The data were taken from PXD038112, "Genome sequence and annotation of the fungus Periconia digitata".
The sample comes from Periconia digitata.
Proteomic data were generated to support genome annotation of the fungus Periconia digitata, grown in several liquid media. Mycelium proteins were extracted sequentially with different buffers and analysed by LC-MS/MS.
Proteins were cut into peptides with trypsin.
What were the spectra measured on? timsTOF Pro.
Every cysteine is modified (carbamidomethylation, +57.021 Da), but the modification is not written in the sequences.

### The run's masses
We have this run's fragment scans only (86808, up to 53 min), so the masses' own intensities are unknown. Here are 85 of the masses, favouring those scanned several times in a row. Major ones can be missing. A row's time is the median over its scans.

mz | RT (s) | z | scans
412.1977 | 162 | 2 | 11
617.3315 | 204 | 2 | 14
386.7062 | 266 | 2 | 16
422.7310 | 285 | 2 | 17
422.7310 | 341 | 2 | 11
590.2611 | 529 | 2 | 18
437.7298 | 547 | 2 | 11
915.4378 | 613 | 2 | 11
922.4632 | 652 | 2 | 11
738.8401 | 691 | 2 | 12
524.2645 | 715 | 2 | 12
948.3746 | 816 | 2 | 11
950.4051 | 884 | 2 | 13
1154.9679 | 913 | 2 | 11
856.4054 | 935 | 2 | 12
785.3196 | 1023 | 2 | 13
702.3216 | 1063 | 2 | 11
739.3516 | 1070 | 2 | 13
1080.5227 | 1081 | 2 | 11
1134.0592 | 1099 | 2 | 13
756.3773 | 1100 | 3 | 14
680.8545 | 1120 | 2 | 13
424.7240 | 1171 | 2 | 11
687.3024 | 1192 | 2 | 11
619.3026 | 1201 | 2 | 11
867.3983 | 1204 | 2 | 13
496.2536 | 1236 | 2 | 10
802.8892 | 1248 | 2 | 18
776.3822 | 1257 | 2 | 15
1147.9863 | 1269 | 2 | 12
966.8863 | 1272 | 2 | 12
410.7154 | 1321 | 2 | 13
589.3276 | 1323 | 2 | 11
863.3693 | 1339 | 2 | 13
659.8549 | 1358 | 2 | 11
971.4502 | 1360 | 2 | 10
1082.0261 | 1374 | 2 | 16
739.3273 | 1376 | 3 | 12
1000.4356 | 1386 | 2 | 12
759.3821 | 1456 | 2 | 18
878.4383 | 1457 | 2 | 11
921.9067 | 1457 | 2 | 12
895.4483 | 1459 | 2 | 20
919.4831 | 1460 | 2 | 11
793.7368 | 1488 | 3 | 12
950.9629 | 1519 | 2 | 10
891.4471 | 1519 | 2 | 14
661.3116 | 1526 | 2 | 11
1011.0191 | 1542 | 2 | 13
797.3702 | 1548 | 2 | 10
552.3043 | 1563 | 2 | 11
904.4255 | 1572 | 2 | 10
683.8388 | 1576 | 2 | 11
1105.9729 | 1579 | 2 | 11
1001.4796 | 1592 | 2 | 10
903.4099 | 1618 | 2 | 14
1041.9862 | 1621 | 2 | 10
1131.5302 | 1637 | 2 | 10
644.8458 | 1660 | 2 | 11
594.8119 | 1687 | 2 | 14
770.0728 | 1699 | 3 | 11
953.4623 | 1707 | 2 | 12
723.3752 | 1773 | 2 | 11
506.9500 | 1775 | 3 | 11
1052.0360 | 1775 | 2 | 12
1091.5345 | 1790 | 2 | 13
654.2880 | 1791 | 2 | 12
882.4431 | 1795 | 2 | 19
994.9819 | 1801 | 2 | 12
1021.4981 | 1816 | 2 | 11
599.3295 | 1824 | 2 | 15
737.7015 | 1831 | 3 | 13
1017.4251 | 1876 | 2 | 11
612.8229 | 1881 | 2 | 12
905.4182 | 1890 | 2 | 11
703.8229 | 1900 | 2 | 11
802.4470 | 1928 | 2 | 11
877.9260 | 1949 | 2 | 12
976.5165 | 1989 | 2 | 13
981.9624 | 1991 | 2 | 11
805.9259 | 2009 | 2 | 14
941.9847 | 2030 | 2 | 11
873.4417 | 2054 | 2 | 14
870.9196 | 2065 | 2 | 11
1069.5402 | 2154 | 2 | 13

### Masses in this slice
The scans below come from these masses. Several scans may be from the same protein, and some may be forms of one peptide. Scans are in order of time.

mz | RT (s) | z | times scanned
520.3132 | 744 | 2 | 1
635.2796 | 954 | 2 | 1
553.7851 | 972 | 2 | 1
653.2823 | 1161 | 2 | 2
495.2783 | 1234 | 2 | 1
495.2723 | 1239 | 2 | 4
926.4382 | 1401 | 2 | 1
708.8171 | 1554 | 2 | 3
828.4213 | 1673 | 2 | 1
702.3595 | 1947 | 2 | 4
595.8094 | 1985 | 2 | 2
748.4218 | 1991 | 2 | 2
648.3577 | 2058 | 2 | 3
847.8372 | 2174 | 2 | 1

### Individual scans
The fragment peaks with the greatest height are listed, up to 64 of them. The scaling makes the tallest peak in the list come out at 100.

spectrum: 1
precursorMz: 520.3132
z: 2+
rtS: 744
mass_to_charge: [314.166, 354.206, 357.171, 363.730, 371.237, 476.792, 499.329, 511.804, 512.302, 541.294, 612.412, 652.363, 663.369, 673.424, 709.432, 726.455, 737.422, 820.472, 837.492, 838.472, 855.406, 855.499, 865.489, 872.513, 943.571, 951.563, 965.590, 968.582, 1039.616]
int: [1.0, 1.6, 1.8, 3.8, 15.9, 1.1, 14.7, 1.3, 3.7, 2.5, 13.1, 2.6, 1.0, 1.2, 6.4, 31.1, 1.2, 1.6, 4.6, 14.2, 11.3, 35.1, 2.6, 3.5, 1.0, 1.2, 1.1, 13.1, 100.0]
Annotation: 314.17 b3, 354.21 y3-17, 357.17 LEN internal, 363.73 y6^2, 371.24 y3, 499.33 y4, 511.80 parent-17^2, 541.29 b5, 612.41 y5, 652.36 b6-17, 709.43 y6-17, 726.46 y6, 837.49 y7-18, 838.47 y7-17, 855.50 y7, 951.56 y8-17, 968.58 y8, 1039.62 parent
Best candidate: ALENLKPVR [0.99]

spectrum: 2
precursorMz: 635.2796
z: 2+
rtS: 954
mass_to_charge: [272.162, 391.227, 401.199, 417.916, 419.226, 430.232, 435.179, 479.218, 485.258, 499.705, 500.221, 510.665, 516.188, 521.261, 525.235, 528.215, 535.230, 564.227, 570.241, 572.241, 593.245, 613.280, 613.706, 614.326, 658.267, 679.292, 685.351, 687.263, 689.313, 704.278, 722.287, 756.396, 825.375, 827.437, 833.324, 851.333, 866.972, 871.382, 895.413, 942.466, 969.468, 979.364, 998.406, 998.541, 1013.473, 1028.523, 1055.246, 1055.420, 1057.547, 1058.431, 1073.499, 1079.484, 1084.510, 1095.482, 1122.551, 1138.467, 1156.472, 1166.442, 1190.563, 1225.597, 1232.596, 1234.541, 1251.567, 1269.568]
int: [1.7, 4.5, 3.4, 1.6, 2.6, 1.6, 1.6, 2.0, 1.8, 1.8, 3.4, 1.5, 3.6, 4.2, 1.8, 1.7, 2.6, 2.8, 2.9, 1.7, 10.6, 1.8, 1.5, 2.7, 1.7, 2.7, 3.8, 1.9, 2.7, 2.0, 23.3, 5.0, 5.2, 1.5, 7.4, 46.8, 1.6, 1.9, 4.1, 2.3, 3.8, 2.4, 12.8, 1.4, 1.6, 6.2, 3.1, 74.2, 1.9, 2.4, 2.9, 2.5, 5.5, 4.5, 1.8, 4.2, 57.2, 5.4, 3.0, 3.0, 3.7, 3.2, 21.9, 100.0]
Annotation: 272.16 b3, 419.23 b4, 499.71 y8^2, 528.22 y9^2, 593.25 y5, 704.28 y6-18, 722.29 y6, 833.32 y7-18, 851.33 y7, 998.41 y8, 1055.42 y9, 1138.47 y10-18, 1156.47 y10
Best candidate: ITGFEEDDTSR [0.99]

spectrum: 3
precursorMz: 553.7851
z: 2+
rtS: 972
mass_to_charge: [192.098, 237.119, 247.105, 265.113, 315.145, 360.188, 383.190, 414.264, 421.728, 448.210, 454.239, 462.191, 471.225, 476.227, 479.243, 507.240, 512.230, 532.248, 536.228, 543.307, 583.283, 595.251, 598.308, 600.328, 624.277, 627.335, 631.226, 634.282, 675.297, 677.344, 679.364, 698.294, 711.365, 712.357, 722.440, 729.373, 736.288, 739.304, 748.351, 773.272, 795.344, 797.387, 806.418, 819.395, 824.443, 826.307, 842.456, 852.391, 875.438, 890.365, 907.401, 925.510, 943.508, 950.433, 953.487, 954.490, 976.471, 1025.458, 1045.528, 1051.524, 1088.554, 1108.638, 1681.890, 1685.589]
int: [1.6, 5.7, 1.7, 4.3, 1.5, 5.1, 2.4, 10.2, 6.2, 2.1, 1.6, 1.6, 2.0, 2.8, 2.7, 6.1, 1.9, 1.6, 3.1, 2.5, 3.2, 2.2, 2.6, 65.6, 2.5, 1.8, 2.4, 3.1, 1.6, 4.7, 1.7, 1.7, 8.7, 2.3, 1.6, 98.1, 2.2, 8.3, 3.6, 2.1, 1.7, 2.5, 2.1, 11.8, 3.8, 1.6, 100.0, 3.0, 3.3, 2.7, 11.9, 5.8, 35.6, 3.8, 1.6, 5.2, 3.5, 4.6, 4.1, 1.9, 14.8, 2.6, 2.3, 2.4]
Annotation: 237.12 a2, 247.11 b2-18, 265.11 b2, 360.19 b3-18, 383.19 GEPV internal, 414.26 y4, 421.73 y8^2, 479.24 a4, 507.24 b4, 543.31 y5, 600.33 y6, 675.30 b6-18, 711.37 y7-18, 712.36 y7-17, 729.37 y7, 824.44 y8-18, 842.46 y8, 925.51 y9-18, 943.51 y9
Best candidate: YTIEGEPVAK [0.99]

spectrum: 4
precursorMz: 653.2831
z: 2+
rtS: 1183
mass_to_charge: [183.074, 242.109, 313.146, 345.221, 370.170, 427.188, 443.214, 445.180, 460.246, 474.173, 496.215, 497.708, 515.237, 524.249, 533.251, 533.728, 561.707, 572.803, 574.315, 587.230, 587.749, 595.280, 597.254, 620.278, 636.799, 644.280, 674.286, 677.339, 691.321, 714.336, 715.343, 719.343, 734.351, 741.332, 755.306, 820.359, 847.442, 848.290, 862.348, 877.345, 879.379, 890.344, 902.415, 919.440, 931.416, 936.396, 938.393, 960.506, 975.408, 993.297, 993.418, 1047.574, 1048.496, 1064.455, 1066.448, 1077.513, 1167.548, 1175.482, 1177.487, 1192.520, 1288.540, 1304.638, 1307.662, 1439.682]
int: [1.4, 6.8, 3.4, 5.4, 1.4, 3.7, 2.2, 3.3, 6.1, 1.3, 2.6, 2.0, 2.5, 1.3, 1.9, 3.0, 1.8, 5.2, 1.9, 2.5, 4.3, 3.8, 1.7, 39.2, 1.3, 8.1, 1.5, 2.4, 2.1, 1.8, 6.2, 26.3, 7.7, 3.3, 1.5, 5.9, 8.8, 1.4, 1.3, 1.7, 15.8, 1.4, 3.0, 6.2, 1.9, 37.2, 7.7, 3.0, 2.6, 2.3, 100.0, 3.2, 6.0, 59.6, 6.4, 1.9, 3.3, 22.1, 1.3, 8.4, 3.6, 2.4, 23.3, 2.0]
Annotation: 242.11 b2, 313.15 b3, 345.22 y3, 370.17 b4, 427.19 b5, 443.21 y4-17, 460.25 y4, 587.23 b6, 587.75 y11-18^2, 620.28 y5, 644.28 parent-18^2, 719.34 y6, 862.35 y7-17, 879.38 y7, 936.40 y8, 975.41 y9-18, 993.42 y9, 1064.46 y10, 1175.48 y11-17, 1192.52 y11
Best candidate: (ac)-AQAGGCVCDGIR [0.99]

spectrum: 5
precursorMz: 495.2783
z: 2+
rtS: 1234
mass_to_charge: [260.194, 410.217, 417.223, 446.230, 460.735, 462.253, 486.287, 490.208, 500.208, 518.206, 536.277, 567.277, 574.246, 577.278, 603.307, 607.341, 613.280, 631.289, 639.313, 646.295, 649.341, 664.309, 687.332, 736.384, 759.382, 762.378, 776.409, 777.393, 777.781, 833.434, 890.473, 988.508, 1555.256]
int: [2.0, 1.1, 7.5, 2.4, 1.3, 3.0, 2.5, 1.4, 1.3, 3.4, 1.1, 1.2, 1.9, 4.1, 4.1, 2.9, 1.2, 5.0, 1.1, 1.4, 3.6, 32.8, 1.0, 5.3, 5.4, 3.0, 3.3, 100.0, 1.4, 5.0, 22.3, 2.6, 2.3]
Annotation: 260.19 y2, 462.25 y4, 577.28 y5, 646.30 y6-18, 664.31 y6, 759.38 y7-18, 777.39 y7, 890.47 y8
Best candidate: VLLSDSDIK [0.99]

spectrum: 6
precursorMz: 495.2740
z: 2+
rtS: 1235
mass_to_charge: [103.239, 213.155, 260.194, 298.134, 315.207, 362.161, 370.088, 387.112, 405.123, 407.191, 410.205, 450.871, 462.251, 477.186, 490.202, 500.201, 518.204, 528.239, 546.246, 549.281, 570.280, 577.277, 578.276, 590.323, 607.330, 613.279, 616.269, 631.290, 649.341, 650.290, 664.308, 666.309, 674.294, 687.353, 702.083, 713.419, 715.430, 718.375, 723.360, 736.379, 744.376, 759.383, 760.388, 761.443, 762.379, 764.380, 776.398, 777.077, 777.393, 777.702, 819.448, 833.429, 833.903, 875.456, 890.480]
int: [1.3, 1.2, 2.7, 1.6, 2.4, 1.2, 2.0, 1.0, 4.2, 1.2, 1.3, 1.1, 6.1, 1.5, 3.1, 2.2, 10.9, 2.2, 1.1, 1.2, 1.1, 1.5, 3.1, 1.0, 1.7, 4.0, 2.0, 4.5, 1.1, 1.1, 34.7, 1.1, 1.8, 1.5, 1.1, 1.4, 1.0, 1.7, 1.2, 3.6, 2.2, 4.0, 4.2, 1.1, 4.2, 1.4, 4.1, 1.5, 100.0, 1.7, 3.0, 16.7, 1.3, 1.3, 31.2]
The same precursor as scan 5 and at about the same time. The peaks in common include that scan's y2, y4, y5, y6, y7 and y8.
Annotation: 213.16 b2, 260.19 y2, 405.12 SDSD internal, 462.25 y4, 577.28 y5, 664.31 y6, 759.38 y7-18, 777.39 y7, 890.48 y8
Best candidate: VLLSDSDIK [0.99]

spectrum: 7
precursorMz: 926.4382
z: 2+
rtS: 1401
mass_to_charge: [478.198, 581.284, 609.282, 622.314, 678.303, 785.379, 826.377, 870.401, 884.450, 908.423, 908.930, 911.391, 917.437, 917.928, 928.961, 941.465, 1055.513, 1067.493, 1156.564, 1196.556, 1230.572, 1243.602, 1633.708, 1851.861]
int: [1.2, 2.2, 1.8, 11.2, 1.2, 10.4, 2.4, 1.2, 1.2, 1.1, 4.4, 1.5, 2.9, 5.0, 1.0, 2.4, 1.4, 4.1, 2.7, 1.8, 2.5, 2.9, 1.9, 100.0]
Annotation: 609.28 b6, 622.31 y6, 678.30 b7-18, 785.38 y7, 826.38 y16^2, 884.45 y8, 917.44 parent-18^2, 917.93 parent-17^2, 941.47 y9, 1055.51 y10, 1067.49 b11, 1156.56 y11, 1230.57 b12, 1243.60 y12, 1851.86 parent
Best candidate: ISGSTYSTNGVYPSSGFK [0.90]

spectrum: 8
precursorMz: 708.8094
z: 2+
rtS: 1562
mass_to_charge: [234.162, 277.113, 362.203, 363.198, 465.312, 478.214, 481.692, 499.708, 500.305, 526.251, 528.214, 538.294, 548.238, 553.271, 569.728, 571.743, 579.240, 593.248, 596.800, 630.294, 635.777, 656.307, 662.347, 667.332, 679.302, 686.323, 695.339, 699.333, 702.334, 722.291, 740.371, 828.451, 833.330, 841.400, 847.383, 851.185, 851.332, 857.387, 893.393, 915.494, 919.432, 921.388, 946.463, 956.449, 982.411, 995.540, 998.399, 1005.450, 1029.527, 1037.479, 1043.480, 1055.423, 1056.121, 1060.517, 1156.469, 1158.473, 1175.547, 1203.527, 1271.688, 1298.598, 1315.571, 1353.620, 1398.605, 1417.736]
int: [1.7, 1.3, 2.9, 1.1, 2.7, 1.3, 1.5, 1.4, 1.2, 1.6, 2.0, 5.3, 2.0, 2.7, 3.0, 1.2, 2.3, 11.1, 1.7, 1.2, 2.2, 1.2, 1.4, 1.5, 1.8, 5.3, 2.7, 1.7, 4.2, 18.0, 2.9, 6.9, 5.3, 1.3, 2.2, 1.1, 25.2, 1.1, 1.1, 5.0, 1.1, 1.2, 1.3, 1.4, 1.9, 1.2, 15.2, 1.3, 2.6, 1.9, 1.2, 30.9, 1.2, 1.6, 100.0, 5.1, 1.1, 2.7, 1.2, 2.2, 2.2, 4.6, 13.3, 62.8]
Compared with scan 2, this peptide measures about 147.06 Da heavier. Recurring here: scan 2's y5, y6, y7, y8, y8^2, y9, y9^2 and y10.
Annotation: 362.20 b3, 363.20 y3, 499.71 y8^2, 528.21 y9^2, 569.73 y10-18^2, 593.25 y5, 695.34 b6, 722.29 y6, 833.33 y7-18, 851.33 y7, 921.39 b8-18, 998.40 y8, 1055.42 y9, 1156.47 y10
Best candidate: FITGFEEDDTSR [0.99]

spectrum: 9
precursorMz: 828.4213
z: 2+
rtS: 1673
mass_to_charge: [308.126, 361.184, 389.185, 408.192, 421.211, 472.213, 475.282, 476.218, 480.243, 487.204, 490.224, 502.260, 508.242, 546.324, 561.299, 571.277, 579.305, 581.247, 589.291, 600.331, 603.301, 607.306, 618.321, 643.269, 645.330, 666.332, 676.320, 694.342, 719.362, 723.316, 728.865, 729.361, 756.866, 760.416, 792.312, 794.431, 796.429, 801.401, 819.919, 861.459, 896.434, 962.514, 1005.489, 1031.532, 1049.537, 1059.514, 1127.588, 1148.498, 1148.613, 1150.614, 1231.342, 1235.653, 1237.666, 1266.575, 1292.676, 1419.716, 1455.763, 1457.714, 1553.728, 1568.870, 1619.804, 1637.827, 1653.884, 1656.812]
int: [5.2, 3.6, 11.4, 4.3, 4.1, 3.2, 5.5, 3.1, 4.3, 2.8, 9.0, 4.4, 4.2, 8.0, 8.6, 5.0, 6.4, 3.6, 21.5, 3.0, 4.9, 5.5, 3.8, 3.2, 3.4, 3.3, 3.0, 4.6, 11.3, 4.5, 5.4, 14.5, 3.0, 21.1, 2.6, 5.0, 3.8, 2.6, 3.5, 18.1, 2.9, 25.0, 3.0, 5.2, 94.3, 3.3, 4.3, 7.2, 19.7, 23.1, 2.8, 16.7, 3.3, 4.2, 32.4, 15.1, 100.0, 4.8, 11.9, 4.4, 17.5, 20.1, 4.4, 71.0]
Annotation: 308.13 YGS internal, 421.21 b4, 475.28 y4, 480.24 a5, 490.22 b5-18, 508.24 b5, 546.32 y5, 589.29 b6-18, 607.31 b6, 618.32 y12^2, 676.32 b7-18, 694.34 b7, 719.36 y14-18^2, 760.42 y7, 819.92 parent-17^2, 861.46 y8, 896.43 b9, 962.51 y9, 1031.53 y10-18, 1049.54 y10, 1148.61 y11, 1235.65 y12, 1292.68 y13
Best candidate: SIYGSVSTTDVANTIK [0.99]

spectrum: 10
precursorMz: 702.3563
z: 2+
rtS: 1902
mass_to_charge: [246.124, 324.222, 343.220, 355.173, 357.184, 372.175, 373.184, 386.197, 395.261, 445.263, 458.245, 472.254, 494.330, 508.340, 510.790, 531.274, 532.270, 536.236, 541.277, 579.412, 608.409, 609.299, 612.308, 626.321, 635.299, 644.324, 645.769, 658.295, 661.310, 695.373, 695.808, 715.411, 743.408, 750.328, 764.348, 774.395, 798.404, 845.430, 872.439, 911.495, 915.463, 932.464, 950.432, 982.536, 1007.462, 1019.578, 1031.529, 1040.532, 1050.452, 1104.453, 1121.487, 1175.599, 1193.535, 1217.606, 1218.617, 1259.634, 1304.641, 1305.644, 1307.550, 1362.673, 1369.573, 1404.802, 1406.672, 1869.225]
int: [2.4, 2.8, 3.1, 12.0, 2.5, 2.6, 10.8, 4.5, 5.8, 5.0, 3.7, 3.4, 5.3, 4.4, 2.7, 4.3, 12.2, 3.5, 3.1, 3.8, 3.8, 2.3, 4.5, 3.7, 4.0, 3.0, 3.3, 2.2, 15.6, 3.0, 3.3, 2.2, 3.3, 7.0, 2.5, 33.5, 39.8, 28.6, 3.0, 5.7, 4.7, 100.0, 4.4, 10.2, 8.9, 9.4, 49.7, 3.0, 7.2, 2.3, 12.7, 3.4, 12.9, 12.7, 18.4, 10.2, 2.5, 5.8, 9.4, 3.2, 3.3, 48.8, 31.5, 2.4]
Annotation: 355.17 b3-18, 373.18 b3, 386.20 y3-18, 472.25 b4, 532.27 y5, 541.28 b5-18, 612.31 b6-18, 661.31 y6, 715.41 a7, 743.41 b7, 774.40 y7, 845.43 y8, 872.44 b8, 932.46 y9, 1031.53 y10, 1217.61 y11, 1218.62 y11 iso1, 1304.64 y12
Best candidate: VSWVSALEGAEQK [0.99]

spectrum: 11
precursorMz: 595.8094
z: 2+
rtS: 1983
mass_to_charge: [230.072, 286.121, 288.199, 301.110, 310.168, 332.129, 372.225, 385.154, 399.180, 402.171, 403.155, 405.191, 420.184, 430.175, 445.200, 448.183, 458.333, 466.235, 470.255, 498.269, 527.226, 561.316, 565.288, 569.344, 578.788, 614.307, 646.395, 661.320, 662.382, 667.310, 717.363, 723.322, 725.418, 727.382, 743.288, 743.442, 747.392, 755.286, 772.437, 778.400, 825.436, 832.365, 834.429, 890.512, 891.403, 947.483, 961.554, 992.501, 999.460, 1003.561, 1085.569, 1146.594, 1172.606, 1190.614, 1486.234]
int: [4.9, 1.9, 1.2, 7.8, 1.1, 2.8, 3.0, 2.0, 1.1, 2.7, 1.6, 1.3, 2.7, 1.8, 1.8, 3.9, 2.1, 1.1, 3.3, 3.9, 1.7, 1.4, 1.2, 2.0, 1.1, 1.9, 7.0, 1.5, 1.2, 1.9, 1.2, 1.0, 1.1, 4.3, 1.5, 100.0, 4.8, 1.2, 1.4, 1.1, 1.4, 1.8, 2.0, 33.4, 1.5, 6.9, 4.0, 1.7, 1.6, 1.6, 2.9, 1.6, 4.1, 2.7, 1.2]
Annotation: 286.12 PGM internal, 301.11 b4, 372.23 y7^2, 420.18 a5, 430.18 b5-18, 448.18 b5, 458.33 y4, 527.23 b6-18, 646.40 y6, 743.44 y7, 832.37 b9, 890.51 y8, 961.55 y9, 1190.61 parent
Best candidate: DGGAFPGMVIVK [0.99]

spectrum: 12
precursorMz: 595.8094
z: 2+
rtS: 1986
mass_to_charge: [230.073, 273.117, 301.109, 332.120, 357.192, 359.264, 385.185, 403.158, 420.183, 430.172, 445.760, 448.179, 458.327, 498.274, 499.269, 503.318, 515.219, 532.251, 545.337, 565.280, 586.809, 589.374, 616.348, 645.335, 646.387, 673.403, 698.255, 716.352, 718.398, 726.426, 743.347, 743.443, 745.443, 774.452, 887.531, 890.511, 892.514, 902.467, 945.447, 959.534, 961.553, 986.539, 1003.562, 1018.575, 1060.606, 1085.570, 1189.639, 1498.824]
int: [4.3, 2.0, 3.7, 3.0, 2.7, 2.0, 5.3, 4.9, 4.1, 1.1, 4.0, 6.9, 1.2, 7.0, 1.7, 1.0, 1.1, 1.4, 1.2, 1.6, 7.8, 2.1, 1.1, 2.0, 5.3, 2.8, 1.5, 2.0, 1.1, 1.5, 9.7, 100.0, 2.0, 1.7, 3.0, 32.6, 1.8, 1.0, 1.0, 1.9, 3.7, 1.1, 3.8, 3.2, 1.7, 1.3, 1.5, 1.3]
Same precursor as scan 11 and at about the same time. Shared peaks include scan 11's b4, b5, y4, y6, y7, y8 and y9.
Annotation: 230.07 b3, 273.12 a4, 301.11 b4, 359.26 y3, 385.19 PGMV internal, 420.18 a5, 430.17 b5-18, 445.76 y8^2, 448.18 b5, 458.33 y4, 498.27 PGMVI internal, 586.81 parent-18^2, 589.37 y5, 646.39 y6, 726.43 y7-17, 743.44 y7, 890.51 y8, 945.45 b10, 961.55 y9, 1018.58 y10
Best candidate: DGGAFPGMVIVK [0.99]

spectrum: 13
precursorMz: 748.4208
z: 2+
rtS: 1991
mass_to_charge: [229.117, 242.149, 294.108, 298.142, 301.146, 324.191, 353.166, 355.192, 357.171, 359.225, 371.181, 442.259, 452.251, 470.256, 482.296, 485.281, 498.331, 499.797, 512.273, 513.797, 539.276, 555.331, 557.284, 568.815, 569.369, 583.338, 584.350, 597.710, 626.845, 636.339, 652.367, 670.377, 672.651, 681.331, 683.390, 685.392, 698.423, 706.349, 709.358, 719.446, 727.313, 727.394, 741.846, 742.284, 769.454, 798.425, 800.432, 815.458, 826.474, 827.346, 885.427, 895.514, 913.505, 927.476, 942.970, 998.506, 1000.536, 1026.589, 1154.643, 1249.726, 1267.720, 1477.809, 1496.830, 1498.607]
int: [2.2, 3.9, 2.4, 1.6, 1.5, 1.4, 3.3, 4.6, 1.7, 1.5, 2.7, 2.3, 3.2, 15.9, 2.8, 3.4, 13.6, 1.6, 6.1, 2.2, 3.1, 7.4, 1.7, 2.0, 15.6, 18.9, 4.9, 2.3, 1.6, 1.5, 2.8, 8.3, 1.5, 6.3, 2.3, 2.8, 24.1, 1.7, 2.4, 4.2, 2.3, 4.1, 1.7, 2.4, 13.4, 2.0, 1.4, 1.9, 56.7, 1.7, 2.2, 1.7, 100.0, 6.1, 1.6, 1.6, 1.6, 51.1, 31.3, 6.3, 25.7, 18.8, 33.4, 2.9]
Annotation: 229.12 b2, 242.15 IQ internal, 324.19 b3-18, 452.25 b4-18, 470.26 b4, 498.33 y4, 513.80 y10^2, 568.82 y11-18^2, 569.37 y5, 583.34 b5, 652.37 b6-18, 670.38 b6, 698.42 y6, 727.39 b7, 769.45 y7, 798.43 b8, 826.47 y8, 913.51 y9, 927.48 b9, 998.51 b10, 1026.59 y10, 1154.64 y11, 1249.73 y12-18, 1267.72 y12
Best candidate: VEIQLSGAEAPLLR [0.99]

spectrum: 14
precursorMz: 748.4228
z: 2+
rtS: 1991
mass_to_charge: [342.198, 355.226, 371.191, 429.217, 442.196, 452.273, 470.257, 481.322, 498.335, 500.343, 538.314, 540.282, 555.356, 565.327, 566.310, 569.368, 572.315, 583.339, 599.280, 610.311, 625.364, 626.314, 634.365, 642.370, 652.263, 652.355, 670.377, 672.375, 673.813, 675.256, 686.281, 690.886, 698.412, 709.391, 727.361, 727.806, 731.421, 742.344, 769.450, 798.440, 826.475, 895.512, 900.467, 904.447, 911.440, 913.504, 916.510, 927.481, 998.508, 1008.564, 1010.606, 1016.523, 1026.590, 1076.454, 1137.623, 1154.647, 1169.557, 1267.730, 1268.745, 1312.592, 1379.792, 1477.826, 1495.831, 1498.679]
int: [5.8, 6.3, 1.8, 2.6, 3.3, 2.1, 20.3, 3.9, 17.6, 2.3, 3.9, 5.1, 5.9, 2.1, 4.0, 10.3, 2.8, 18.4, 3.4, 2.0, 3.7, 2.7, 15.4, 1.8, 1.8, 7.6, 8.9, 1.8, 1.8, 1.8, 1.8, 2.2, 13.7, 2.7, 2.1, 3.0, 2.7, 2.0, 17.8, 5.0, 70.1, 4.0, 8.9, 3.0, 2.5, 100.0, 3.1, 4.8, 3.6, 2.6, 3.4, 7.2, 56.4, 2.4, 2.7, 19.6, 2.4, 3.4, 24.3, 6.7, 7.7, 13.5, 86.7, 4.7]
Same precursor as scan 13 and at about the same time. Shared peaks include that scan's y5, y6, y7, y8, y9, y10, y11 and y12.
Annotation: 342.20 b3, 371.19 EIQ internal, 470.26 b4, 498.34 y4, 565.33 b5-18, 566.31 b5-17, 569.37 y5, 583.34 b5, 625.36 y12-18^2, 634.37 y12^2, 652.36 b6-18, 670.38 b6, 698.41 y6, 709.39 b7-18, 769.45 y7, 798.44 b8, 826.48 y8, 913.50 y9, 927.48 b9, 998.51 b10, 1008.56 y10-18, 1026.59 y10, 1137.62 y11-17, 1154.65 y11, 1267.73 y12, 1495.83 parent
Best candidate: VEIQLSGAEAPLLR [0.99]

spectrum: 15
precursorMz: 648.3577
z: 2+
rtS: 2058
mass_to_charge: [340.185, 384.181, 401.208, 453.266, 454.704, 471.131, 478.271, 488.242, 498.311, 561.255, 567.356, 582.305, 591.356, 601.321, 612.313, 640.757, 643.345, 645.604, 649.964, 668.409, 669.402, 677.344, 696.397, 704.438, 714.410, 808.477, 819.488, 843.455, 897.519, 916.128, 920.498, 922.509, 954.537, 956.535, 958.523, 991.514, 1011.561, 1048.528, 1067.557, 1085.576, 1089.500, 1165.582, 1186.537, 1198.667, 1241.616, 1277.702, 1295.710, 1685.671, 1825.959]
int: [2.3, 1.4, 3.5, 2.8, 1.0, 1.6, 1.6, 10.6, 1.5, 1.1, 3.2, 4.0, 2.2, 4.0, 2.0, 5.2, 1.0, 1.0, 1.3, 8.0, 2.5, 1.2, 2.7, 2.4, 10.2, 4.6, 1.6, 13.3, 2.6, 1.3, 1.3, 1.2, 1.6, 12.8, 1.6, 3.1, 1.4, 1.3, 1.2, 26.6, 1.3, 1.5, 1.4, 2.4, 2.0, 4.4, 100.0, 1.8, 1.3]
Annotation: 340.19 b3, 384.18 y3-17, 401.21 y3, 453.27 b4, 488.24 y4, 582.31 b5, 601.32 y5, 696.40 y6-18, 714.41 y6, 808.48 b7, 843.46 y7, 956.54 y8, 1067.56 y9-18, 1085.58 y9, 1198.67 y10, 1295.71 parent
Best candidate: PIELELLSPER [0.99]

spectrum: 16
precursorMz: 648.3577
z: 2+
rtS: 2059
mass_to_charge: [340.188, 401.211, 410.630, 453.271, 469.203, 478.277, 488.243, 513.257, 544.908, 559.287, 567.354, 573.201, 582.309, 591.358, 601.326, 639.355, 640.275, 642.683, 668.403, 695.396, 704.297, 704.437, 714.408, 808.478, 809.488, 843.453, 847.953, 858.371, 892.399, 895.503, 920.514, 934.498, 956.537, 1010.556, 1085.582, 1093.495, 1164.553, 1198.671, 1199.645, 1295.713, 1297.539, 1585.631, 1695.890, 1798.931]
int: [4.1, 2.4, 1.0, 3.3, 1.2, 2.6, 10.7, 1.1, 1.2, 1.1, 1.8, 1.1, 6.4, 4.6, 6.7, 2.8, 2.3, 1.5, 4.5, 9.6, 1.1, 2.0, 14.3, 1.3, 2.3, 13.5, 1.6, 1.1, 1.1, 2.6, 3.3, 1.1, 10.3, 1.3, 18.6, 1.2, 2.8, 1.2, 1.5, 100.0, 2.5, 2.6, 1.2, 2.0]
The same precursor as scan 15 and at about the same time. The peaks in common include that scan's y3, y4, y5, y6, y7, y8, y9 and y10.
Annotation: 340.19 b3, 401.21 y3, 453.27 b4, 488.24 y4, 582.31 b5, 601.33 y5, 639.36 parent-18^2, 695.40 b6, 714.41 y6, 808.48 b7, 843.45 y7, 895.50 b8, 956.54 y8, 1085.58 y9, 1198.67 y10, 1295.71 parent
Best candidate: PIELELLSPER [0.99]

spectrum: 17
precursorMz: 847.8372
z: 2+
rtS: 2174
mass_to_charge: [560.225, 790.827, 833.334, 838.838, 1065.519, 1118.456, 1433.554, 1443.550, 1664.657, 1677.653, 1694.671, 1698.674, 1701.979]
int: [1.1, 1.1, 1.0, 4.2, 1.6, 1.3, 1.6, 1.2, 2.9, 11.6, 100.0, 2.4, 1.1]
Annotation: no assignments
Best candidate: unassigned

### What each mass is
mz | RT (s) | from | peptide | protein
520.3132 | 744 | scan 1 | ALENLKPVR | CENP-V/GFA domain-containing protein (A0A9W4XRN7)
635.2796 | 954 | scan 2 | ITGFEEDDTSR | Ribosomal protein L9 domain-containing protein (A0A9W4UQ06)
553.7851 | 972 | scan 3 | YTIEGEPVAK | CENP-V/GFA domain-containing protein (A0A9W4XRN7)
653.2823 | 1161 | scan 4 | (ac)-AQAGGCVCDGIR | CENP-V/GFA domain-containing protein (A0A9W4XRN7)
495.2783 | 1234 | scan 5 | VLLSDSDIK | Ribosomal protein L9 domain-containing protein (A0A9W4UQ06)
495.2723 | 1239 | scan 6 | VLLSDSDIK | Ribosomal protein L9 domain-containing protein (A0A9W4UQ06)
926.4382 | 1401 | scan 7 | ISGSTYSTNGVYPSSGFK | CENP-V/GFA domain-containing protein (A0A9W4XRN7)
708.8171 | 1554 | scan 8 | FITGFEEDDTSR | Ribosomal protein L9 domain-containing protein (A0A9W4UQ06)
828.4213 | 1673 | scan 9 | SIYGSVSTTDVANTIK | Ribosomal protein L9 domain-containing protein (A0A9W4UQ06)
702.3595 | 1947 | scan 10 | VSWVSALEGAEQK | CENP-V/GFA domain-containing protein (A0A9W4XRN7)
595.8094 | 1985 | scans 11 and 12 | DGGAFPGMVIVK | CENP-V/GFA domain-containing protein (A0A9W4XRN7)
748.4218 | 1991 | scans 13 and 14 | VEIQLSGAEAPLLR | Ribosomal protein L9 domain-containing protein (A0A9W4UQ06)
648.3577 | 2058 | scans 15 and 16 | PIELELLSPER | Ribosomal protein L9 domain-containing protein (A0A9W4UQ06)
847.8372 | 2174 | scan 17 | no label | -

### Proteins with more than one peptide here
- Scans 1, 3, 4, 7, 10, 11 and 12: 6 peptides of CENP-V/GFA domain-containing protein (PDIGIT_LOCUS3315, A0A9W4XRN7). These scans cover residues 2-23, 34-51, 85-96, 105-113 and 121-133 of its 136 residues.
- Scans 2, 5, 6, 8, 9, 13, 14, 15 and 16: 6 peptides of Ribosomal protein L9 domain-containing protein (PDIGIT_LOCUS13136, A0A9W4UQ06). These scans cover residues 133-143, 200-215, 227-247 and 256-269 of its 277 residues.